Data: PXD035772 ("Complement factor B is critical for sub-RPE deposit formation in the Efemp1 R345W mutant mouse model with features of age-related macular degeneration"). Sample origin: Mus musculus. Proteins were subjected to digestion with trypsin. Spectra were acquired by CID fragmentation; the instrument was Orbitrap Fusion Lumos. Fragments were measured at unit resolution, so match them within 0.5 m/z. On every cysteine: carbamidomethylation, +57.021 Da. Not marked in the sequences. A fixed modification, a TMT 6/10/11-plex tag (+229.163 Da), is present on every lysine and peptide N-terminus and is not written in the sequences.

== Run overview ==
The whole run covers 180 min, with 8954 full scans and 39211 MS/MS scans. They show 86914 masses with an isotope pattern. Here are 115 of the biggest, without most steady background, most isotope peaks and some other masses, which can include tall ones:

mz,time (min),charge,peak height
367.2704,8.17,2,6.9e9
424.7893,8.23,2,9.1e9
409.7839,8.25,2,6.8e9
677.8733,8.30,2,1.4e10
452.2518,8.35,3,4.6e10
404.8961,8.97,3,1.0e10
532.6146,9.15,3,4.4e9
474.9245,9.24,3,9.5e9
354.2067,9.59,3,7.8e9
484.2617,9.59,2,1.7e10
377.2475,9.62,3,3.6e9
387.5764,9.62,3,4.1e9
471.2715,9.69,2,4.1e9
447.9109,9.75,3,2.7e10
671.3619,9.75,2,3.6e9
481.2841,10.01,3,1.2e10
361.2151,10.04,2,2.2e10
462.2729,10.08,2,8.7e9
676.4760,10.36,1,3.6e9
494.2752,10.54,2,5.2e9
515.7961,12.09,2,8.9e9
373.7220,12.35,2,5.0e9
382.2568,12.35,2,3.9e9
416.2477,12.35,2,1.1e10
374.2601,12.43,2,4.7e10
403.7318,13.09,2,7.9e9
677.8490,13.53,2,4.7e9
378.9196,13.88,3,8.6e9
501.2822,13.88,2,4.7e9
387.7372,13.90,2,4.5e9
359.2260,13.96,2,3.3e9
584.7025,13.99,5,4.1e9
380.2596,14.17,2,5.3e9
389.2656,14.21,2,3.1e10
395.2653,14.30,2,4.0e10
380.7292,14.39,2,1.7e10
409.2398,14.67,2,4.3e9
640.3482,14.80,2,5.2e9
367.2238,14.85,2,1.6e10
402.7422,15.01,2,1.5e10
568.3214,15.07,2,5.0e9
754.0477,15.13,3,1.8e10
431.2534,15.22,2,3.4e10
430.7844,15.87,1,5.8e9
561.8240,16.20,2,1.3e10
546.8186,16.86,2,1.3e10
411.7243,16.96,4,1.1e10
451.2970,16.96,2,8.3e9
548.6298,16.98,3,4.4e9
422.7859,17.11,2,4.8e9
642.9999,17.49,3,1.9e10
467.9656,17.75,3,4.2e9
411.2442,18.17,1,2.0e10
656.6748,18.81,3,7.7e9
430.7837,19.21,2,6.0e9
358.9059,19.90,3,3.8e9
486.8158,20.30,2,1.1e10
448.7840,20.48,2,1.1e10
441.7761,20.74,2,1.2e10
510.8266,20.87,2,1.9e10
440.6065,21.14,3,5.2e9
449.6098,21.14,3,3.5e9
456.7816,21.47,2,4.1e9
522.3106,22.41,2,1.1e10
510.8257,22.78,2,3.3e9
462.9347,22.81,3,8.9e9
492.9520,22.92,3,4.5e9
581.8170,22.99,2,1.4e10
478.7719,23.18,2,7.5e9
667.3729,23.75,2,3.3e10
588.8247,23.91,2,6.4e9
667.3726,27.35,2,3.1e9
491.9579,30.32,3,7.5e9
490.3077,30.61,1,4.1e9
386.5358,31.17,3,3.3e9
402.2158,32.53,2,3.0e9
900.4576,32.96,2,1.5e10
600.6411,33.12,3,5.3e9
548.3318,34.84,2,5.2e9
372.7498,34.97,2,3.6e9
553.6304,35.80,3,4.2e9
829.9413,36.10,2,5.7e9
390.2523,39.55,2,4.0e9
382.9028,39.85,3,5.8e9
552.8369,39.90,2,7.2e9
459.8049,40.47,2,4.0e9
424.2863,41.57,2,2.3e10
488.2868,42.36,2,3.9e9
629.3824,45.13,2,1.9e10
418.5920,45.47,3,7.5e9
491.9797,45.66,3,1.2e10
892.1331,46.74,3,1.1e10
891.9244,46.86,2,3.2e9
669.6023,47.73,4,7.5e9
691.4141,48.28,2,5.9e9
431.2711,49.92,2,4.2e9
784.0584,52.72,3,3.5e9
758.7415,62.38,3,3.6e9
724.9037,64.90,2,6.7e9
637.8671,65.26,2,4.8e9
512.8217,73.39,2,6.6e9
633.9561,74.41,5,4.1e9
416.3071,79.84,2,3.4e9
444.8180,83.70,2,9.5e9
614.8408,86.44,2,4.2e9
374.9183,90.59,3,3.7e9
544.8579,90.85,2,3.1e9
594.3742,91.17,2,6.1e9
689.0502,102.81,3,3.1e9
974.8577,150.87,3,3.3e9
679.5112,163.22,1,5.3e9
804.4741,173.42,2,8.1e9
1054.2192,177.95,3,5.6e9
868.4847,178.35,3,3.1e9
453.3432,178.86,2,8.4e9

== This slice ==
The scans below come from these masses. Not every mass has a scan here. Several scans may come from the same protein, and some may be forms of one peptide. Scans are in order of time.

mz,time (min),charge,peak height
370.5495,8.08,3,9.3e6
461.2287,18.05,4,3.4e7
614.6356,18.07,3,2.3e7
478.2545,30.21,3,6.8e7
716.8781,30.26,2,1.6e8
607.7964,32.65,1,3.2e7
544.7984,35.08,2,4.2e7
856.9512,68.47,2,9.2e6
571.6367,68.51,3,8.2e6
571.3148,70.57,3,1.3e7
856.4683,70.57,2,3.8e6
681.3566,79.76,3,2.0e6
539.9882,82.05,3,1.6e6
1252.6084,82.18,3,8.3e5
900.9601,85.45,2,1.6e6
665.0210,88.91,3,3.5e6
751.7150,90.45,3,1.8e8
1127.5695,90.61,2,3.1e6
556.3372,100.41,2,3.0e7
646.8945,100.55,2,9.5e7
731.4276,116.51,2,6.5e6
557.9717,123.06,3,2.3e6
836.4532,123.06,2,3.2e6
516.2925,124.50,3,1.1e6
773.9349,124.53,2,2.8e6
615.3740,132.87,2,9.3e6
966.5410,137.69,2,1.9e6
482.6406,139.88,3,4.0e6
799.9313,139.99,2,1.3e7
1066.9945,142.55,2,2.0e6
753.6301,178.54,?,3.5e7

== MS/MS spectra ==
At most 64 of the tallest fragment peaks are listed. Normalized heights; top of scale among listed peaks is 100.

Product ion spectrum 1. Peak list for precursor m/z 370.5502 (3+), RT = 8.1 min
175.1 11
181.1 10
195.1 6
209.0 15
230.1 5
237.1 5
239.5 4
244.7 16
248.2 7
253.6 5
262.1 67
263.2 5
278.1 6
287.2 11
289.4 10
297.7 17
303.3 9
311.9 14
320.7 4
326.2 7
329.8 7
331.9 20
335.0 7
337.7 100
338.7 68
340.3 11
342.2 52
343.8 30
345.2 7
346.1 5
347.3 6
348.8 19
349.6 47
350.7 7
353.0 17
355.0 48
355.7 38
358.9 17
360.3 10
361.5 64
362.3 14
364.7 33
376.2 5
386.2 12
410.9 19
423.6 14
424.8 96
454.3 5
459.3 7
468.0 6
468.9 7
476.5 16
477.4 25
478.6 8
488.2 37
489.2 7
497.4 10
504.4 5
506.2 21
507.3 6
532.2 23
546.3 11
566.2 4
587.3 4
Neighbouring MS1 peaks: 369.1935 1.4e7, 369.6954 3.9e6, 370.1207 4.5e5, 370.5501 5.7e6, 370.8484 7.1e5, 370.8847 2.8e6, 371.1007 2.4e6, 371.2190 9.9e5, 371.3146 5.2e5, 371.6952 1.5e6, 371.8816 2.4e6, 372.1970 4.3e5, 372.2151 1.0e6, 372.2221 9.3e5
Peak annotations:
- 175.1: y1+
- 244.7: y4++
- 262.1: y2+
- 311.9: b3++
- 360.3: b4++
- 364.7: precursor-H2O+++
- 386.2: b1+
- 424.8: b5++
- 488.2: y4+
- 489.2: y4+ M+1
- 587.3: y5+
Putative peptide: RHVPESR, strong, 95%
Source protein: SR-related and CTD-associated factor 4 (Scaf4, Q7TSH6)

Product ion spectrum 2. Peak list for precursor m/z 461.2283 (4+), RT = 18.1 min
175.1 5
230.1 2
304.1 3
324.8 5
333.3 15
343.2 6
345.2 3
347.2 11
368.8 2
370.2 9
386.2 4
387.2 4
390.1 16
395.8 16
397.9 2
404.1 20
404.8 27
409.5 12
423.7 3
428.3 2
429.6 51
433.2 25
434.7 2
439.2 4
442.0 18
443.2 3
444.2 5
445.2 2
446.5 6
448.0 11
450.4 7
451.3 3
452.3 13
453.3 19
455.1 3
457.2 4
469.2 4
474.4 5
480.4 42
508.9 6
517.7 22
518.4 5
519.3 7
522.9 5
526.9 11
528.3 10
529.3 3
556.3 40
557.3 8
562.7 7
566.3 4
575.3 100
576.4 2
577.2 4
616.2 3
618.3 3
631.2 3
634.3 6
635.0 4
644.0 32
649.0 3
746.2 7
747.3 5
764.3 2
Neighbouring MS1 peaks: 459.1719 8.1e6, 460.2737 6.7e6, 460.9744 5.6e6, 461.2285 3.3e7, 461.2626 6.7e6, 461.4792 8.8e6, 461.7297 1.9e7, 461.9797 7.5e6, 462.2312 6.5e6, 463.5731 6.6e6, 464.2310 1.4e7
Peak annotations:
- 175.1: y1+
- 343.2: b1+
- 347.2: b4++
- 395.8: y6++
- 404.1: y3+
- 404.8: b5++
- 429.6: y10+++
- 442.0: b9+++
- 453.3: y7++
- 457.2: b2+
- 480.4: b10+++
- 517.7: y8++ or b7-H2O++
- 519.3: y4+
- 526.9: b7++
- 528.3: a3+
- 556.3: b3+
- 557.3: b3+ M+1
- 575.3: y9++
- 634.3: y5+
- 644.0: y10++
Putative peptide: LNVHDEDRDDQTR, very strong, 99%
Source protein: Cytoplasmic dynein 1 light intermediate chain 1 (Dync1li1, Q8R1Q8)

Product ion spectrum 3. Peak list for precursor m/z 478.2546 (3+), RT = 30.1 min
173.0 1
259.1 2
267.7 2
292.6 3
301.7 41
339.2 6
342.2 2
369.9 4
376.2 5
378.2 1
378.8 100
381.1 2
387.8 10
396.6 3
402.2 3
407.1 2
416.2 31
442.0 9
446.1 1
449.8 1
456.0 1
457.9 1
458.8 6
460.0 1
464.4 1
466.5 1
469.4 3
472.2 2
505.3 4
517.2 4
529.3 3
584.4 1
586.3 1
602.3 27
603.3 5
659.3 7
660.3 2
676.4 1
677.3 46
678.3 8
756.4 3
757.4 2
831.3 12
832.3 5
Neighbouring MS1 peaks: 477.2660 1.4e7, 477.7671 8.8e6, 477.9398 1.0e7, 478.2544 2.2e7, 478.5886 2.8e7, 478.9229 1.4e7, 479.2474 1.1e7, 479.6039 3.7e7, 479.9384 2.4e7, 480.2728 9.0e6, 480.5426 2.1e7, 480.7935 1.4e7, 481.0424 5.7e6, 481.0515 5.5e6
Peak annotations:
- 301.7: y3++
- 339.2: b4++
- 369.9: y5-H2O++
- 376.2: y1+
- 378.8: y5++
- 387.8: b5++
- 416.2: b6++
- 458.8: y6++
- 472.2: precursor-H2O+++
- 505.3: y2+
- 517.2: b3+
- 529.3: b8++
- 602.3: y3+
- 603.3: y3+ M+1
- 659.3: y4+
- 660.3: y4+ M+1
- 677.3: b4+
- 678.3: b4+ M+1
- 756.4: y5+
- 757.4: y5+ M+1
- 831.3: b6+
- 832.3: b6+ M+1
Putative peptide: SAECPGPEK, very strong, 99%
Source protein: Fetuin-B (Fetub, Q9QXC1)

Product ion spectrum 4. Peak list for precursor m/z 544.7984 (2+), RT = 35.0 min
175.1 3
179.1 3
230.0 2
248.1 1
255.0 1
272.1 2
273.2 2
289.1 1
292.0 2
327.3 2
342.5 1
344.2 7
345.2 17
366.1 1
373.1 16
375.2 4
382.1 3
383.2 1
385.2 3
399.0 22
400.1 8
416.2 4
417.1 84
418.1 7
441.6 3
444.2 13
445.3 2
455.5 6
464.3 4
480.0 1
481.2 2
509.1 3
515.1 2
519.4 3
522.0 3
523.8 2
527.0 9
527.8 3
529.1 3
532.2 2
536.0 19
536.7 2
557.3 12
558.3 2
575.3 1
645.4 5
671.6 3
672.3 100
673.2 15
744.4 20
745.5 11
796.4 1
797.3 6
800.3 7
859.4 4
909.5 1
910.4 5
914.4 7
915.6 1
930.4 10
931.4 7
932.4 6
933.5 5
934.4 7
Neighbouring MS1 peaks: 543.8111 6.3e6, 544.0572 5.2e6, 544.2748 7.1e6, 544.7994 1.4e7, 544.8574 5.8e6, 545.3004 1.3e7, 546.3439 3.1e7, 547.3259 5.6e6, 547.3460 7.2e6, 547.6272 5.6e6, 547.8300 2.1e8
Peak annotations:
- 175.1: y1+
- 289.1: y2+
- 345.2: b1+
- 373.1: y6++
- 416.2: a2+
- 417.1: y3+
- 418.1: y3+ M+1
- 444.2: b2+
- 445.3: b2+ M+1
- 515.1: y4-NH3+
- 532.2: y4+
- 536.0: precursor-H2O++
- 557.3: b3+
- 558.3: b3+ M+1
- 645.4: y5+
- 672.3: b4+
- 673.2: b4+ M+1
- 744.4: y6+
- 745.5: y6+ M+1
- 800.3: b5+
- 914.4: b6+
- 915.6: b6+ M+1
Putative peptide: DVLDQNR, weak, 50%; alternatively DVIDQNR, weak, 50%
These differ only by I and L, which have the same mass.
Source protein: Glutathione S-transferase Mu 5 (Gstm5, P48774) (or a close relative)

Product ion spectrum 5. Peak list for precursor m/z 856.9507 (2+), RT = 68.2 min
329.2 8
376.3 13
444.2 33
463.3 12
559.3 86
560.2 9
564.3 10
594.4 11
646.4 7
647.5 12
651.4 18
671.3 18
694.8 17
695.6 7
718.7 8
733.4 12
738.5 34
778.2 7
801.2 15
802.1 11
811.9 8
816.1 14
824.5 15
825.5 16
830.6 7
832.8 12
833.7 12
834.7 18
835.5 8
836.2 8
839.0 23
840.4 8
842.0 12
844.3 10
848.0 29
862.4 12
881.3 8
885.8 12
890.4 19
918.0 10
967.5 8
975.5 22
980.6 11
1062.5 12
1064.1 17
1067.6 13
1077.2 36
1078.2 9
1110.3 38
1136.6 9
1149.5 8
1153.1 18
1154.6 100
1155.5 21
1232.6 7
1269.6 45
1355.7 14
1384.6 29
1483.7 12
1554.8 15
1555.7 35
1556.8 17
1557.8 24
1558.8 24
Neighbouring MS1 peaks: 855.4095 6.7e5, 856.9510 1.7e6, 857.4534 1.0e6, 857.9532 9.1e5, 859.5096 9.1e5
Peak annotations:
- 329.2: b1+
- 376.3: y1+
- 444.2: b2+
- 463.3: y2+
- 559.3: b3+
- 560.2: b3+ M+1
- 564.3: y3+
- 646.4: b4+
- 651.4: y4+
- 733.4: b5+
- 738.5: y5+
- 844.3: b6-H2O+
- 848.0: precursor-H2O++
- 862.4: b6+
- 975.5: b7+
- 980.6: y7+
- 1062.5: b8+
- 1067.6: y8+
- 1136.6: y9-H2O+
- 1149.5: b9+
- 1154.6: y9+
- 1155.5: y9+ M+1
- 1232.6: b10-H2O+
- 1269.6: y10+
- 1384.6: y11+
Putative peptide: VDDSSELSSTSK, very strong, 99%
Source protein: Medium-wave-sensitive opsin 1 (Opn1mw, O35599)

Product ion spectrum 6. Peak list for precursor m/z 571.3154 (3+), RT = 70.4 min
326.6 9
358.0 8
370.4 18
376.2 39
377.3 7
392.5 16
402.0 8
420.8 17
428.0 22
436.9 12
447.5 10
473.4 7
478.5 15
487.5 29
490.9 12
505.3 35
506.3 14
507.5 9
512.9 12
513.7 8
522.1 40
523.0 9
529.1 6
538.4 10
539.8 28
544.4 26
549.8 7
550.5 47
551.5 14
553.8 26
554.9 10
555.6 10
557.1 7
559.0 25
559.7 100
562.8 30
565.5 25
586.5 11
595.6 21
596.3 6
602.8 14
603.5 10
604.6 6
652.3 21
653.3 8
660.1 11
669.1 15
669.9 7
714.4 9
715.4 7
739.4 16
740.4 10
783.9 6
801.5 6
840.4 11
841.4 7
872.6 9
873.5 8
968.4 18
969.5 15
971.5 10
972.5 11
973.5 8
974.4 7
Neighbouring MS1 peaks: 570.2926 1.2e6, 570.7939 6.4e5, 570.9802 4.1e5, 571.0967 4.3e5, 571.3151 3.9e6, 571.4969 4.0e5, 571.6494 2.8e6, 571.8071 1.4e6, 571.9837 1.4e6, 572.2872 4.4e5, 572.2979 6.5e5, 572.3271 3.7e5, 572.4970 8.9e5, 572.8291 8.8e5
Peak annotations:
- 370.4: y4++
- 376.2: y1+
- 377.3: y1+ M+1
- 420.8: y5++
- 436.9: b7++
- 473.4: b3+
- 487.5: b8++
- 505.3: y2+
- 506.3: y2+ M+1
- 522.1: b9-H2O++
- 565.5: precursor-H2O+++
- 586.5: b4+
- 652.3: y3+
- 653.3: y3+ M+1
- 669.1: b11++
- 714.4: b5+
- 739.4: y4+
- 740.4: y4+ M+1
- 801.5: b6+
- 840.4: y5+
- 841.4: y5+ M+1
- 872.6: b7+
Putative peptide: TAALQSATSM[Oxidation]EK, very strong, 99%
Source protein: Dystrophin (Dmd, P11531)

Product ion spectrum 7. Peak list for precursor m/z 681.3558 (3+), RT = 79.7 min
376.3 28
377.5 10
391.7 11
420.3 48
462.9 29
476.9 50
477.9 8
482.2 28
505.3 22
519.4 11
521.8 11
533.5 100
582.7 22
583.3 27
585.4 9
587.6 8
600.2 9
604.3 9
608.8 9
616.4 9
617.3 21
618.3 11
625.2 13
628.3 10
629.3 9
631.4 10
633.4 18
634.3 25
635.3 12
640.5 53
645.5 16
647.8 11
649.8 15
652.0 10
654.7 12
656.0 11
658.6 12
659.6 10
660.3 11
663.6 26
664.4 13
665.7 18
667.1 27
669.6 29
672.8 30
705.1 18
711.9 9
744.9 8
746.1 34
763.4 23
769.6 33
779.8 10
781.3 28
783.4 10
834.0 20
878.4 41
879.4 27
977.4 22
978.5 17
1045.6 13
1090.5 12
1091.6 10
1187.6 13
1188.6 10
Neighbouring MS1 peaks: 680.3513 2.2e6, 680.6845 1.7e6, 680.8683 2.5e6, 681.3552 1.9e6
Peak annotations:
- 376.3: y1+
- 391.7: b4++
- 420.3: b5++
- 476.9: b6++
- 482.2: b2+
- 505.3: y2+
- 533.5: b7++
- 582.7: b8++
- 617.3: a3+ or y3-NH3+
- 634.3: y3+
- 635.3: y3+ M+1
- 640.5: b9++
- 705.1: b10++
- 763.4: y4+
- 769.6: b11++
- 834.0: b12++
- 878.4: y5+
- 879.4: y5+ M+1
- 977.4: y6+
- 978.5: y6+ M+1
- 1090.5: y7+
- 1091.6: y7+ M+1
Putative peptide: HDYHGILVDEEEK, very strong, 99%
Source protein: Alpha-adducin (Add1, Q9QYC0)

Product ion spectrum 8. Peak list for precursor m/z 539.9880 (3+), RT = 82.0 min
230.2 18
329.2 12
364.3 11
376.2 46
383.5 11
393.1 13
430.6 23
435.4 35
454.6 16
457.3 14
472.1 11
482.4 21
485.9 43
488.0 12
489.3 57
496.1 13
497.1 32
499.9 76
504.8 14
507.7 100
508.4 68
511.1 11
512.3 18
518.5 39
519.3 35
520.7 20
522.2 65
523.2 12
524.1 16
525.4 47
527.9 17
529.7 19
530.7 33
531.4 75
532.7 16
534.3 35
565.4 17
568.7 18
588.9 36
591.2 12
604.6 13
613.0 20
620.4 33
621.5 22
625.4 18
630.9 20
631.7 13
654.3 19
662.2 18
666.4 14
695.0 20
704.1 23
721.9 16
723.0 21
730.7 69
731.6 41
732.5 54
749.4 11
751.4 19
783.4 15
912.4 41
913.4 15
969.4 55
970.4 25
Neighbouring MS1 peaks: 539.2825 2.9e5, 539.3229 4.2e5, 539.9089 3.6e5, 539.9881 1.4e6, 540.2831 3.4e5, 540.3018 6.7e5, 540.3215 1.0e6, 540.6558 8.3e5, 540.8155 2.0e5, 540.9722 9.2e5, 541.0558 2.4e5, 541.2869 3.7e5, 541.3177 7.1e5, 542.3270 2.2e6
Peak annotations:
- 376.2: y1+
- 435.4: b5++
- 489.3: y2+
- 499.9: b6++
- 534.3: precursor-H2O+++
- 565.4: b7++
- 613.0: b8-H2O++
- 620.4: y3+
- 625.4: b3-NH3+
- 749.4: y4+
Putative peptide: RQQLNEMLK, strong, 95%
Source protein: Dystrophin (Dmd, P11531)

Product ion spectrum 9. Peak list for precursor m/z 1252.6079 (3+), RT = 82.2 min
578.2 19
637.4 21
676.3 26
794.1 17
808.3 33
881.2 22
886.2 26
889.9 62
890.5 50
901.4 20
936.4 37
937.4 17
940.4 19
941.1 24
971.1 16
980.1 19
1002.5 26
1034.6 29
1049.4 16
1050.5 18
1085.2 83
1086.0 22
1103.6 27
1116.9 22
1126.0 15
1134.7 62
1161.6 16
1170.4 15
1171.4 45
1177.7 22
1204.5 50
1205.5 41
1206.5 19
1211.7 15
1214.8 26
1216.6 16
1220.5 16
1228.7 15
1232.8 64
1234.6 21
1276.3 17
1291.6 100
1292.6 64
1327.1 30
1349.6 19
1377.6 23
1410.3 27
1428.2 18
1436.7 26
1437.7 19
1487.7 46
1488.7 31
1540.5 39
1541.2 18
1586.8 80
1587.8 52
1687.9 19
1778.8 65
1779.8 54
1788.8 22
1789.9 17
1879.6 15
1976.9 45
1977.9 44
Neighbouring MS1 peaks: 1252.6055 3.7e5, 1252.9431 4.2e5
Peak annotations:
- 578.2: y5+
- 676.3: b5+
- 794.1: b14++
- 808.3: y7+
- 889.9: y17++
- 901.4: b7+
- 936.4: y8+
- 937.4: y8+ M+1
- 940.4: y18++
- 980.1: b18-H2O++
- 1002.5: b8+
- 1034.6: y20++
- 1049.4: y9+
- 1085.2: y21++
- 1103.6: b9+
- 1126.0: y22-NH3++ or y22-H2O++
- 1134.7: y22++
- 1177.7: y10+
- 1204.5: b10+
- 1205.5: b10+ M+1
- 1232.8: y24++
- 1276.3: y25++
- 1291.6: b11+
- 1292.6: y11+
- 1349.6: y12+
- 1377.6: y27++
- 1410.3: b27++
- 1436.7: y13+
- 1437.7: y13+ M+1
- 1487.7: b13+
- 1488.7: b13+ M+1
- 1540.5: y30++
- 1586.8: b14+
- 1587.8: b14+ M+1
- 1687.9: b15+
- 1778.8: y17+
- 1779.8: y17+ M+1
- 1788.8: b16+
- 1789.9: b16+ M+1
- 1976.9: b18+
- 1977.9: b18+ M+1
Putative peptide: GTSSNPQTTTSPVVTTSTPSGTSGDQIQTETSSQR at M+1, very strong, 99%
Source protein: Mucin-4 (Muc4, Q8JZM8)

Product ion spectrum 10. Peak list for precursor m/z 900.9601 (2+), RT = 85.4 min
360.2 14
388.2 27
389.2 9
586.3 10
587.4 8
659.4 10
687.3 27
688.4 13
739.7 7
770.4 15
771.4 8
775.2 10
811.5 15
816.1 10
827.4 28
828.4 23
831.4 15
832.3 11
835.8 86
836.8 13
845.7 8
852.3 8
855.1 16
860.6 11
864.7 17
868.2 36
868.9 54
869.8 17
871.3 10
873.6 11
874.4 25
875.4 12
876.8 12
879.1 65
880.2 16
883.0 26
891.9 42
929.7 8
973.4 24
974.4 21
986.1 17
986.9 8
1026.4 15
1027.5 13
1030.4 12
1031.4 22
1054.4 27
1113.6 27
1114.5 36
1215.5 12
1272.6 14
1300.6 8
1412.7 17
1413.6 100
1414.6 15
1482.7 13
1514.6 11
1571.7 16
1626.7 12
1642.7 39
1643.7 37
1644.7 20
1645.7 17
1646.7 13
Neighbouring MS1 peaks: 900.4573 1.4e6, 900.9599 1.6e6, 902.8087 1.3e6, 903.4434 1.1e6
Peak annotations:
- 360.2: a2+
- 388.2: b2+
- 389.2: b2+ M+1
- 891.9: precursor-H2O++
- 1030.4: y9+
- 1413.6: y13+
- 1414.6: y13+ M+1
- 1514.6: y14+
- 1626.7: b14+
Putative peptide: GTQASPM[Oxidation]QPALDPSR, weak, 45%; alternatively anything else, weak, 55%
Source protein: Sphingosine 1-phosphate receptor 3 (S1pr3, Q9Z0U9), if the peptide is right

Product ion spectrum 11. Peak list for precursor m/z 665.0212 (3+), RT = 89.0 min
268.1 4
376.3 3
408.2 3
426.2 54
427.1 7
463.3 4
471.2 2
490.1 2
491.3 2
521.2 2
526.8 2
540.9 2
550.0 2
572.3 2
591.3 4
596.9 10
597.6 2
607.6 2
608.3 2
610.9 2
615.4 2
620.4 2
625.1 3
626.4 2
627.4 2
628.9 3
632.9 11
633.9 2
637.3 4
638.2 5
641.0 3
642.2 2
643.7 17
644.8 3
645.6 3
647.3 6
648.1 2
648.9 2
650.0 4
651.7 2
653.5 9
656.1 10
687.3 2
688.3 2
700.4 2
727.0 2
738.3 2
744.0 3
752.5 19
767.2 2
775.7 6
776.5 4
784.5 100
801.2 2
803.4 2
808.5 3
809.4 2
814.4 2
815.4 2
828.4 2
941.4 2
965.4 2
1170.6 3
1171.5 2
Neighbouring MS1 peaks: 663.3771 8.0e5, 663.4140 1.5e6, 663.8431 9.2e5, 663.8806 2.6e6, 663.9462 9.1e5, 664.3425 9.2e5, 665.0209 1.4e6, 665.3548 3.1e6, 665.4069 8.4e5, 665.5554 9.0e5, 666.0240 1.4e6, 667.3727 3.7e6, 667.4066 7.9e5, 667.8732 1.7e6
Peak annotations:
- 408.2: y4-H2O+
- 426.2: y4+
- 427.1: y4+ M+1
- 526.8: y9++
- 572.3: b3+
- 596.9: b8++
- 647.3: y11++
- 653.5: b9++
- 688.3: y6+
- 727.0: b10++
- 784.5: b11++
Putative peptide: TLQQQINHIM[Oxidation]DPPGR, very strong, 99%
Source protein: Phosphatidate cytidylyltransferase, mitochondrial (Tamm41, Q3TUH1)

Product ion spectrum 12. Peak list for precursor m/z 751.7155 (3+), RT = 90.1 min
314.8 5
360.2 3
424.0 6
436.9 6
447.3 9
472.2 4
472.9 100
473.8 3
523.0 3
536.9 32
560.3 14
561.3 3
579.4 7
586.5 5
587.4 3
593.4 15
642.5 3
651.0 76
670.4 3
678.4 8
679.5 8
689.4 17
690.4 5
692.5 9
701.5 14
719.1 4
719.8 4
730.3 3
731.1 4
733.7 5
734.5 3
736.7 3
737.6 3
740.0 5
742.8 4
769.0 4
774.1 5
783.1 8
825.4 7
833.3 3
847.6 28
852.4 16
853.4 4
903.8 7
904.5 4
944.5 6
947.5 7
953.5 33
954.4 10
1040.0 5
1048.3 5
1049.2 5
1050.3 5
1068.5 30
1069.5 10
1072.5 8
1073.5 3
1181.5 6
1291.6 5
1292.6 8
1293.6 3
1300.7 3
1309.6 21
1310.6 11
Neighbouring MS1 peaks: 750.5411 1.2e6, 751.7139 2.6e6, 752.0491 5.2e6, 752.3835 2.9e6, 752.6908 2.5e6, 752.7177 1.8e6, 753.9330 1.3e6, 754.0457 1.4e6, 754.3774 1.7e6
Peak annotations:
- 314.8: b3++
- 360.2: y4+
- 447.3: y5+
- 472.9: b7++
- 536.9: b8++
- 560.3: y6+
- 561.3: y6+ M+1
- 593.4: b9++
- 651.0: b10++
- 689.4: y7+
- 690.4: y7+ M+1
- 692.5: b11-H2O++
- 701.5: b11++
- 783.1: b12++
- 847.6: b13++
- 852.4: y8+
- 853.4: y8+ M+1
- 944.5: b7+
- 947.5: b15++
- 953.5: y9+
- 954.4: y9+ M+1
- 1040.0: b18++
- 1068.5: y10+
- 1069.5: y10+ M+1
- 1072.5: b8+
- 1073.5: b8+ M+1
- 1181.5: y11+
- 1291.6: y12-H2O+
- 1292.6: y12-NH3+
- 1293.6: y12-NH3+ M+1
- 1300.7: b10+
- 1309.6: y12+
- 1310.6: y12+ M+1
Putative peptide: RIEGSGDQIDTYELSGGAR, very strong, 99%
Source protein: Dynamin-1 (Dnm1, P39053)

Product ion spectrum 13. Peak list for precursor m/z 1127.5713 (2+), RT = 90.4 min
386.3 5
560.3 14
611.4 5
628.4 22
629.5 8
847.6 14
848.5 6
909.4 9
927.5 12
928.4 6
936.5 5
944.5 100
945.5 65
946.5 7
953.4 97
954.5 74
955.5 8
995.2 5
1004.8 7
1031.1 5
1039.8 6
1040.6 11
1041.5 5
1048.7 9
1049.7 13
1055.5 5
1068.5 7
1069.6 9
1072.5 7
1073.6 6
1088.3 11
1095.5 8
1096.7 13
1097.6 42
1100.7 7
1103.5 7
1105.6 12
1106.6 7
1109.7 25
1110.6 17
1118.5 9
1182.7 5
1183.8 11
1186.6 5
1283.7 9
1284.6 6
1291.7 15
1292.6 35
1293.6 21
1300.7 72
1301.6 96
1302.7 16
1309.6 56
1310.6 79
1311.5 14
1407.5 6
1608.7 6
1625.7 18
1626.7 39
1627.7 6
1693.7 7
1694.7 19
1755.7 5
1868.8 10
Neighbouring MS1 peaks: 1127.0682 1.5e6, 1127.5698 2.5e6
Peak annotations:
- 386.3: b1+
- 560.3: y6+
- 611.4: b3-NH3+
- 628.4: b3+
- 629.5: b3+ M+1
- 847.6: b13++
- 927.5: b7-NH3+
- 928.4: b7-NH3+ M+1
- 936.5: y9-NH3+
- 944.5: b7+
- 945.5: b7+ M+1
- 953.4: y9+
- 954.5: y9+ M+1
- 1055.5: b8-NH3+
- 1068.5: y10+
- 1072.5: b8+
- 1073.6: b8+ M+1
- 1283.7: b10-NH3+
- 1284.6: b10-NH3+ M+1
- 1291.7: y12-H2O+
- 1292.6: y12-NH3+
- 1293.6: y12-NH3+ M+1
- 1300.7: b10+
- 1309.6: y12+
- 1407.5: y13-NH3+
- 1608.7: y16-NH3+
- 1625.7: y16+
- 1693.7: b13+
Putative peptide: RIEGSGDQIDTYELSGGAR at M+1, strong, 95%
Source protein: Dynamin-1 (Dnm1, P39053)

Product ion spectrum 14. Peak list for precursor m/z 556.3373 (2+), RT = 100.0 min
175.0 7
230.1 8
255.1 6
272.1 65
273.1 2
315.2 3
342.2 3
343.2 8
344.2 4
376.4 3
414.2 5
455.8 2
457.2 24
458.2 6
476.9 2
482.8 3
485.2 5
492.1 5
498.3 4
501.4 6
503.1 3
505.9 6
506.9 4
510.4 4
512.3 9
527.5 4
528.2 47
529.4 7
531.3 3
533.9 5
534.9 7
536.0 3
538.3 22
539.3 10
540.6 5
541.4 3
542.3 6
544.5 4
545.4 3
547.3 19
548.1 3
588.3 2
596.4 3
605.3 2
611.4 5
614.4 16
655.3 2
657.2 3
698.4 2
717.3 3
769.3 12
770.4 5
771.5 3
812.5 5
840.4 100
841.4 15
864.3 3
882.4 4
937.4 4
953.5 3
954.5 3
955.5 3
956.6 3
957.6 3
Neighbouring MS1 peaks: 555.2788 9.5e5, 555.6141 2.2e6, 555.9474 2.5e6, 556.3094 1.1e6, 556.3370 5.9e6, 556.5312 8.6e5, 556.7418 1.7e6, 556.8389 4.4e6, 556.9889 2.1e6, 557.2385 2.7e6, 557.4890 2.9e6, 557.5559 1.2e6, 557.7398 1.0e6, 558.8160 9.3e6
Peak annotations:
- 175.0: y1+
- 255.1: y2-NH3+
- 272.1: y2+
- 315.2: a1+
- 343.2: b1+
- 414.2: b2+
- 498.3: y4+
- 501.4: b3+
- 547.3: precursor-H2O++
- 596.4: b4-H2O+
- 614.4: b4+
- 698.4: y6+
- 769.3: y7+
- 770.4: y7+ M+1
- 812.5: a6+
- 840.4: b6+
- 841.4: b6+ M+1
Putative peptide: LASLPEPR, very strong, 99%
Source protein: Dystrophin (Dmd, P11531)

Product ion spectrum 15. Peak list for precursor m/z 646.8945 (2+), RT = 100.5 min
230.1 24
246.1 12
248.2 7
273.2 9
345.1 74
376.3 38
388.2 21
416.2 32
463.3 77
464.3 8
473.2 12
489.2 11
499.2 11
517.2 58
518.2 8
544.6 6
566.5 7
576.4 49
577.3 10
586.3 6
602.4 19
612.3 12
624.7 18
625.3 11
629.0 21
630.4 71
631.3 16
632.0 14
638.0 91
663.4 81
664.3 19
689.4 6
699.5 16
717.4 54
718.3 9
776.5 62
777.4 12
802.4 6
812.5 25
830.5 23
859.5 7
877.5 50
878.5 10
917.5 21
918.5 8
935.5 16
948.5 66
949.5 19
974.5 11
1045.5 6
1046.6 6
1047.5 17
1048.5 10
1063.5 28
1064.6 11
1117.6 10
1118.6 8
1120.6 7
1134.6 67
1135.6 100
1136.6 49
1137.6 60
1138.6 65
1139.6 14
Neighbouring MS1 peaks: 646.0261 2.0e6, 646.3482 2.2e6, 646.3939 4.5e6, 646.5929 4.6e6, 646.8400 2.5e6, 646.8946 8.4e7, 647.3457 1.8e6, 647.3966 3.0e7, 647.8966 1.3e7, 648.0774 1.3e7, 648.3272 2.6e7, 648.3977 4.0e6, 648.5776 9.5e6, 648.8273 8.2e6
Peak annotations:
- 345.1: b1+
- 376.3: y1+
- 388.2: a2+
- 416.2: b2+
- 463.3: y2+
- 464.3: y2+ M+1
- 489.2: a3+
- 499.2: b3-H2O+
- 517.2: b3+
- 518.2: b3+ M+1
- 576.4: y3+
- 577.3: y3+ M+1
- 612.3: b4-H2O+
- 630.4: b4+
- 631.3: b4+ M+1
- 638.0: precursor-H2O++
- 663.4: y4+
- 664.3: y4+ M+1
- 689.4: a5+
- 717.4: b5+
- 718.3: b5+ M+1
- 776.5: y5+
- 777.4: y5+ M+1
- 802.4: a6+
- 812.5: b6-H2O+
- 830.5: b6+
- 859.5: y6-H2O+
- 877.5: y6+
- 878.5: y6+ M+1
- 917.5: b7+
- 918.5: b7+ M+1
- 948.5: y7+
- 949.5: y7+ M+1
Putative peptide: DATLSLSK, very strong, 99%
Source protein: Mucin-4 (Muc4, Q8JZM8)

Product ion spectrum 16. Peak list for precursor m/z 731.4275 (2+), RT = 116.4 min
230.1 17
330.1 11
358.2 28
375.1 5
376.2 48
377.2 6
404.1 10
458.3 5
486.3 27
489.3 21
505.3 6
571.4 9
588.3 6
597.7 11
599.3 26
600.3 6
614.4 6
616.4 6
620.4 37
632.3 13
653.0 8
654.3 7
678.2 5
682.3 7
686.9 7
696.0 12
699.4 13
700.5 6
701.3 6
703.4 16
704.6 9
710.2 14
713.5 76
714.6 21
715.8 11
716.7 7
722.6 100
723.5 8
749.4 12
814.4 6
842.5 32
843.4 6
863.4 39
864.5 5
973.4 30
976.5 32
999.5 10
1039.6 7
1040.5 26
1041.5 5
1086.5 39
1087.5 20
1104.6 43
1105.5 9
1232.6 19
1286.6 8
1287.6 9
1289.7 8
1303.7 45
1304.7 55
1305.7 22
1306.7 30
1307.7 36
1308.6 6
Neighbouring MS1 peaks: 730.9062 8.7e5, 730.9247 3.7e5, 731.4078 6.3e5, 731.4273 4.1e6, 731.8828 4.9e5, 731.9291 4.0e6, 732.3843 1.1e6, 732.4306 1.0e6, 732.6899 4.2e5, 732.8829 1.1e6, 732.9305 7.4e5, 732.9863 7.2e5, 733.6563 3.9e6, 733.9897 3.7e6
Relative to scan 8, this peptide measures about 156.10 Da lighter. Recurring here: scan 8's y1+, y2+, y3+ and y4+.
Peak annotations:
- 330.1: a1+
- 358.2: b1+
- 375.1: y4++
- 376.2: y1+
- 377.2: y1+ M+1
- 458.3: a2+
- 486.3: b2+
- 489.3: y2+
- 571.4: a3+
- 599.3: b3+
- 600.3: b3+ M+1
- 620.4: y3+
- 713.5: b4+
- 714.6: b4+ M+1
- 722.6: precursor-H2O++
- 749.4: y4+
- 814.4: a5+
- 842.5: b5+
- 843.4: b5+ M+1
- 863.4: y5+
- 864.5: y5+ M+1
- 973.4: b6+
- 976.5: y6+
- 1086.5: b7+
- 1104.6: y7+
- 1105.5: y7+ M+1
Putative peptide: QQLNEMLK, very strong, 99%
Source protein: Dystrophin (Dmd, P11531)

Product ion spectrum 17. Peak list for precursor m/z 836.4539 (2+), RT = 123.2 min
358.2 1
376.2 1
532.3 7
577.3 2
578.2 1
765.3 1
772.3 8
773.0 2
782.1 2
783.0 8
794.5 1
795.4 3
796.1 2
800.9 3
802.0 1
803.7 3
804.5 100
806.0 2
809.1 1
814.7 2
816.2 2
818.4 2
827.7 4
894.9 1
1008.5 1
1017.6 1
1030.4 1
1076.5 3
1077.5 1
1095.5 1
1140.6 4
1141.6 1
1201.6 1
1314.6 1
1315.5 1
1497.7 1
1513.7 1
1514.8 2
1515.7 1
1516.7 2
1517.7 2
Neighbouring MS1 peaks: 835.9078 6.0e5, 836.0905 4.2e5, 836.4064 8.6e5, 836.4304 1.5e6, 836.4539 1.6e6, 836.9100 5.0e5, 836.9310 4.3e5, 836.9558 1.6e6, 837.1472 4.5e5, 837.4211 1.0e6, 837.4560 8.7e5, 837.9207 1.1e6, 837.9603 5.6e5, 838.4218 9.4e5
Peak annotations:
- 532.3: y3+
- 1140.6: b8+
- 1141.6: b8+ M+1
Putative peptide: TTGFELM[Oxidation]DGVK, strong, 90%
Source protein: Desmoglein-1-alpha (Dsg1a, Q61495) (or a close relative)

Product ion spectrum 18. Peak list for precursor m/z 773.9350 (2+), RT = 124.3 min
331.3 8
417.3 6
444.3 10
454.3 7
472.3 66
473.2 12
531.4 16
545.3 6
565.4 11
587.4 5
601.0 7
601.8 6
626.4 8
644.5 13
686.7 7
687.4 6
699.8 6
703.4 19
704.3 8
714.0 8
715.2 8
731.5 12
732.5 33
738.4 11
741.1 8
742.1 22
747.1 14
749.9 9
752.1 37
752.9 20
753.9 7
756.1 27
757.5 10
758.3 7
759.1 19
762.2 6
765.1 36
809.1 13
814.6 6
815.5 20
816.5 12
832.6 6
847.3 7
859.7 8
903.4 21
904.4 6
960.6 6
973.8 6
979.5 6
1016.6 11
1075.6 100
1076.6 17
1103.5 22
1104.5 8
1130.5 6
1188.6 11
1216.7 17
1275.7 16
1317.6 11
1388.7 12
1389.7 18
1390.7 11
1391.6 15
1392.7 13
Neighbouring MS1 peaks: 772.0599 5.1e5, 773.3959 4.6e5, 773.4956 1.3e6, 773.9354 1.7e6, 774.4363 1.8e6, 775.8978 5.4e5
Peak annotations:
- 331.3: b1+
- 444.3: b2+
- 454.3: y4-H2O+
- 472.3: y4+
- 473.2: y4+ M+1
- 531.4: b3+
- 587.4: y5+
- 626.4: b4-H2O+
- 644.5: b4+
- 703.4: a5+
- 731.5: b5+
- 765.1: precursor-H2O++
- 814.6: b6-H2O+
- 816.5: y7+
- 832.6: b6+
- 903.4: y8+
- 904.4: y8+ M+1
- 960.6: b7+
- 1016.6: y9+
- 1075.6: b8+
- 1076.6: b8+ M+1
- 1103.5: y10+
- 1104.5: y10+ M+1
- 1188.6: b9+
- 1216.7: y11+
- 1275.7: b10+
Putative peptide: TLSISTQDLSPR, very strong, 99%
Source protein: Kinesin light chain 3 (Klc3, Q91W40)

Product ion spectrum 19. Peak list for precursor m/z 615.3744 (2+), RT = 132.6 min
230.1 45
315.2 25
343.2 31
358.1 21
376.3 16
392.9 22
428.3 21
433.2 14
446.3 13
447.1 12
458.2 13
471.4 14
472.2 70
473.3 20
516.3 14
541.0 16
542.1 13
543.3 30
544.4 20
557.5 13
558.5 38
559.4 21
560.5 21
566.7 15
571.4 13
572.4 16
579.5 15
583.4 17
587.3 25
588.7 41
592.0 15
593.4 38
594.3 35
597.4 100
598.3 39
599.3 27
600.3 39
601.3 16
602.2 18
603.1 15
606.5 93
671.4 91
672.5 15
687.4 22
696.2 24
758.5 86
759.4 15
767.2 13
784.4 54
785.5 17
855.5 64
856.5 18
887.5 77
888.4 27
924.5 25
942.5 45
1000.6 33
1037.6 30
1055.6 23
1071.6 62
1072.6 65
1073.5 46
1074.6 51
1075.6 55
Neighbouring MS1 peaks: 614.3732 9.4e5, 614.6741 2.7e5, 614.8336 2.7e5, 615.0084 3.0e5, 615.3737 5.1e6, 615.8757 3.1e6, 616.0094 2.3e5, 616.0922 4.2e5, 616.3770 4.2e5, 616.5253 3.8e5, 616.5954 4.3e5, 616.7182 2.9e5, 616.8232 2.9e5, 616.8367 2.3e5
Peak annotations:
- 315.2: a1+
- 343.2: b1+
- 446.3: y4+
- 472.2: b2+
- 473.3: b2+ M+1
- 543.3: b3+
- 606.5: precursor-H2O++
- 671.4: b4+
- 672.5: b4+ M+1
- 687.4: y6+
- 758.5: y7+
- 759.4: y7+ M+1
- 784.4: b5+
- 785.5: b5+ M+1
- 855.5: b6+
- 856.5: b6+ M+1
- 887.5: y8+
- 888.4: y8+ M+1
- 924.5: b7-H2O+
- 942.5: b7+
- 1037.6: b8-H2O+
- 1055.6: b8+
Putative peptide: LEAQLASLR, very strong, 99%
Source protein: SUN domain-containing protein 2 (Sun2, Q8BJS4)

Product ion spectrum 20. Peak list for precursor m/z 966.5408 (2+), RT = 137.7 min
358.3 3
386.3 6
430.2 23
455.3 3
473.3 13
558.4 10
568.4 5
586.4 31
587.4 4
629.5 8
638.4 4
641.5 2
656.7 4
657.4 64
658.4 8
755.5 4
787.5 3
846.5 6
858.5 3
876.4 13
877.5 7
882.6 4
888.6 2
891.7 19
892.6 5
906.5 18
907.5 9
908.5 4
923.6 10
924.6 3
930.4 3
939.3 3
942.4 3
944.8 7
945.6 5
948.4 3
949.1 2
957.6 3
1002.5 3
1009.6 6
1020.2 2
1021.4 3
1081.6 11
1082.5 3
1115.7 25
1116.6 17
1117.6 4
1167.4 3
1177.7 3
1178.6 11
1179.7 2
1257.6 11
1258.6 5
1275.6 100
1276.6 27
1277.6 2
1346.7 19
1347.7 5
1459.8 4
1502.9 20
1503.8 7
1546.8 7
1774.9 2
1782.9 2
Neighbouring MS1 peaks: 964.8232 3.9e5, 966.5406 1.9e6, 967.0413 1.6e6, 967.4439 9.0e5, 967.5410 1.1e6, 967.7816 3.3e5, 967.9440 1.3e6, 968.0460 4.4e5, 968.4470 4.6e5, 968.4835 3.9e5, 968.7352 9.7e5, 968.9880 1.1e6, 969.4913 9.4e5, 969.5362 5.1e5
Peak annotations:
- 358.3: a2+
- 386.3: b2+
- 430.2: y4+
- 455.3: b3-H2O+
- 473.3: b3+
- 558.4: a4+
- 568.4: b4-H2O+
- 586.4: b4+
- 587.4: b4+ M+1
- 638.4: y13++
- 657.4: b5+
- 658.4: y6+
- 755.5: y7+
- 906.5: y9-NH3+
- 907.5: y9-NH3+ M+1
- 923.6: y9+
- 924.6: y9+ M+1
- 957.6: precursor-H2O++
- 1009.6: b9+
- 1081.6: y11+
- 1082.5: y11+ M+1
- 1177.7: b11+
- 1178.6: y12+
- 1179.7: y12+ M+1
- 1257.6: y13-H2O+
- 1275.6: y13+
- 1276.6: y13+ M+1
- 1346.7: y14+
- 1347.7: y14+ M+1
- 1459.8: y15+
- 1502.9: b14+
- 1503.8: b14+ M+1
- 1546.8: y16+
Putative peptide: GVSLAPPGTPAPLDSPAR, very strong, 99%
Source protein: Ring finger protein 39 (Rnf39, A2RT81)

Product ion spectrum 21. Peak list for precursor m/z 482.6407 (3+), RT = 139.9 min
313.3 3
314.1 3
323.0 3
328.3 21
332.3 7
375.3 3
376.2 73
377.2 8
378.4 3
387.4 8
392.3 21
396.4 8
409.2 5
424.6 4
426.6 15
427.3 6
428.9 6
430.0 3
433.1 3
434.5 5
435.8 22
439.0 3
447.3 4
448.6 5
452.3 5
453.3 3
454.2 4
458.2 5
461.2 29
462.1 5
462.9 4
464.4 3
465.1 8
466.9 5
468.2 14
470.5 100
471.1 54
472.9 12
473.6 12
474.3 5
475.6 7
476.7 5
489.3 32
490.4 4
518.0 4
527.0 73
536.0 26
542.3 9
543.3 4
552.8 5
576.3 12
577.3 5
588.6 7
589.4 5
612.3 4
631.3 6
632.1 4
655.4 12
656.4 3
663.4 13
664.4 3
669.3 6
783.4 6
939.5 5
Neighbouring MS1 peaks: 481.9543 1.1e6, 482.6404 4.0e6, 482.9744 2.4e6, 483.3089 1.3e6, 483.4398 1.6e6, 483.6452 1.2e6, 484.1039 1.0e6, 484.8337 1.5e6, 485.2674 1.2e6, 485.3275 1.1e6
Peak annotations:
- 328.3: b4++
- 332.3: y4++
- 376.2: y1+
- 377.2: y1+ M+1
- 392.3: b5++
- 435.8: b6++
- 470.5: b7-H2O++
- 489.3: y2+
- 490.4: y2+ M+1
- 527.0: b8-H2O++
- 536.0: b8++
- 542.3: b3+
- 576.3: y3+
- 577.3: y3+ M+1
- 655.4: b4+
- 656.4: b4+ M+1
- 663.4: y4+
- 664.4: y4+ M+1
- 783.4: b5+
- 939.5: b7-H2O+
Putative peptide: LQALQSSLK, very strong, 99%
Source protein: Dystrophin (Dmd, P11531)

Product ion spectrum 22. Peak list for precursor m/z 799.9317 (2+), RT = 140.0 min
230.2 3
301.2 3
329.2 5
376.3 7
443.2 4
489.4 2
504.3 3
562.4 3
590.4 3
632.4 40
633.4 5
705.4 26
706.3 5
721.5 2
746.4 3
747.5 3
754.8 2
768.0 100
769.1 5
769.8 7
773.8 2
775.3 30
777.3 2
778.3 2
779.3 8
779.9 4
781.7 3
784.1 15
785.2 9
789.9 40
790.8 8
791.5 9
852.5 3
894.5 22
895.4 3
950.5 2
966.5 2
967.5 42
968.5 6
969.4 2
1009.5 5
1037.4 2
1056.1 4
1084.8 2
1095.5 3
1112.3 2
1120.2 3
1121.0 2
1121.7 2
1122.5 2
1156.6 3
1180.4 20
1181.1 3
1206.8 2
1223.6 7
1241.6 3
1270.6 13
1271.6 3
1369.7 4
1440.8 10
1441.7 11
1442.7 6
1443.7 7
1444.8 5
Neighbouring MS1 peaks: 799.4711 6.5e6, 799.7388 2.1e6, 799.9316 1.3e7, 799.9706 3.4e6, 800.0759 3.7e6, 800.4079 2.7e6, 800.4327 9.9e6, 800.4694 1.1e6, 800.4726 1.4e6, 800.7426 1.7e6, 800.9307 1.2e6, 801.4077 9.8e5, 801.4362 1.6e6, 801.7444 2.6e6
Peak annotations:
- 301.2: a1+
- 329.2: b1+
- 376.3: y1+
- 443.2: b2+
- 504.3: y2+
- 562.4: a3+
- 590.4: b3+
- 632.4: y4+
- 633.4: y4+ M+1
- 705.4: b4+
- 706.3: b4+ M+1
- 747.5: y5+
- 852.5: b5+
- 894.5: y6+
- 895.4: y6+ M+1
- 950.5: b6-NH3+
- 967.5: b6+
- 968.5: b6+ M+1
- 1009.5: y7+
- 1095.5: b8+
- 1156.6: y8+
- 1223.6: b9+
- 1270.6: y9+
- 1271.6: y9+ M+1
Putative peptide: VNFDFDGAQK, very strong, 99%
Source protein: Eukaryotic translation initiation factor 3 subunit E (Eif3e, P60229)

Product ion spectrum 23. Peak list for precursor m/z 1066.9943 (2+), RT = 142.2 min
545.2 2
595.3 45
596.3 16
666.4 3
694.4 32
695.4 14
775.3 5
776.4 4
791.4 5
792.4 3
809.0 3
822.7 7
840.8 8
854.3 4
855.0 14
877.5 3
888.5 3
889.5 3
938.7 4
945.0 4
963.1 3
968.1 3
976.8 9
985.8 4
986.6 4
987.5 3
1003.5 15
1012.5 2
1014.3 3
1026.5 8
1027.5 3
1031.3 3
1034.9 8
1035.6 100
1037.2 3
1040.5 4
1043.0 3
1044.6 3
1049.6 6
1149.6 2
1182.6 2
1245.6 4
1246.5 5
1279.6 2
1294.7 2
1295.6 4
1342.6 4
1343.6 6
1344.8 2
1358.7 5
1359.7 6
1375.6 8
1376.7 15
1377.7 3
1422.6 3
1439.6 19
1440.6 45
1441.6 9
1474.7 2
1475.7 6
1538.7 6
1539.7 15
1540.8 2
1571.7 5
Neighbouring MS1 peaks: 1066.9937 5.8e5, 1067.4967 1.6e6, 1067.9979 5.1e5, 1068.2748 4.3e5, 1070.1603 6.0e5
Peak annotations:
- 545.2: y4-H2O+
- 595.3: b3+
- 596.3: b3+ M+1
- 666.4: a4+
- 694.4: b4+
- 695.4: b4+ M+1
- 775.3: y6+
- 791.4: b5+
- 792.4: b5+ M+1
- 888.5: b6+
- 976.8: b15++
- 1245.6: y10+
- 1342.6: y11+
- 1358.7: b10+
- 1439.6: y12+
- 1538.7: y13+
Putative peptide: SYDVPPPPM[Oxidation]EPDHPFY, strong, 90%; alternatively SYDVPPPP[Oxidation]MEPDHPFY, very weak, 5%
The site of the modification is ambiguous.
Source protein: Phosphoglycerate mutase 1 (Pgam1, Q9DBJ1)

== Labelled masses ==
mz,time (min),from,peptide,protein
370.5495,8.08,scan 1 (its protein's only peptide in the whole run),RHVPESR,Scaf4 (rests on one peptide)
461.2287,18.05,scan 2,LNVHDEDRDDQTR,Dync1li1
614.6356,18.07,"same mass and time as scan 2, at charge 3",LNVHDEDRDDQTR,Dync1li1
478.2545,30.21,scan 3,SAECPGPEK,Fetub
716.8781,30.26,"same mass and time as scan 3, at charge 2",SAECPGPEK,Fetub
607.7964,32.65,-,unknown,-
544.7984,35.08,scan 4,DVLDQNR (I or L uncertain),Gstm5 (or a close relative)
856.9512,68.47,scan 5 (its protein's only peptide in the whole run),VDDSSELSSTSK,Opn1mw (rests on one peptide)
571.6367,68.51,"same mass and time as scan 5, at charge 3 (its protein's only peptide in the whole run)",VDDSSELSSTSK,Opn1mw (rests on one peptide)
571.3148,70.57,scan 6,TAALQSATSM[Oxidation]EK,Dmd
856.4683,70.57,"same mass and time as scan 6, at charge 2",TAALQSATSM[Oxidation]EK,Dmd
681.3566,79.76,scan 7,HDYHGILVDEEEK,Add1
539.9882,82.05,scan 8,RQQLNEMLK,Dmd
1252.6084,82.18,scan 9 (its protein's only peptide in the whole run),GTSSNPQTTTSPVVTTSTPSGTSGDQIQTETSSQR at M+1,Muc4 (rests on one peptide)
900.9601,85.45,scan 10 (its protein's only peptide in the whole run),GTQASPM[Oxidation]QPALDPSR (only a guess),"S1pr3, if the peptide is right (rests on one peptide)"
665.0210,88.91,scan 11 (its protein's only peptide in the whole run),TLQQQINHIM[Oxidation]DPPGR,Tamm41 (rests on one peptide)
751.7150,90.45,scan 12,RIEGSGDQIDTYELSGGAR,Dnm1
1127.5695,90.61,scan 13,RIEGSGDQIDTYELSGGAR at M+1,Dnm1
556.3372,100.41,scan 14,LASLPEPR,Dmd
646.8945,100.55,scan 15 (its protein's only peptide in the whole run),DATLSLSK,Muc4 (rests on one peptide)
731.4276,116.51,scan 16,QQLNEMLK,Dmd
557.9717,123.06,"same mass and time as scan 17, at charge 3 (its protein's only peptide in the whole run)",TTGFELM[Oxidation]DGVK,Dsg1a (or a close relative) (rests on one peptide)
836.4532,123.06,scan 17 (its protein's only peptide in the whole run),TTGFELM[Oxidation]DGVK,Dsg1a (or a close relative) (rests on one peptide)
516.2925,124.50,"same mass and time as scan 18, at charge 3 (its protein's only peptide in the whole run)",TLSISTQDLSPR,Klc3 (rests on one peptide)
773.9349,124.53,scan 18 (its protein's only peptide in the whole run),TLSISTQDLSPR,Klc3 (rests on one peptide)
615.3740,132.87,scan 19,LEAQLASLR,Sun2
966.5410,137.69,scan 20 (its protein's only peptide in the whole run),GVSLAPPGTPAPLDSPAR,Rnf39 (rests on one peptide)
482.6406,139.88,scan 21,LQALQSSLK,Dmd
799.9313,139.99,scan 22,VNFDFDGAQK,Eif3e
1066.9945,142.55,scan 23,SYDVPPPPM[Oxidation]EPDHPFY (site uncertain),Pgam1
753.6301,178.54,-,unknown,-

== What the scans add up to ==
- Scans 6, 8, 14, 16 and 21: 5 peptides of Dystrophin (Dmd, P11531). These scans cover residues 984-992, 1902-1909, 2062-2073 and 2565-2573 of its 3678 residues.
- Scans 9 and 15: 2 peptides of Mucin-4 (Muc4, Q8JZM8). These scans cover residues 825-859 and 3037-3044 of its 3470 residues.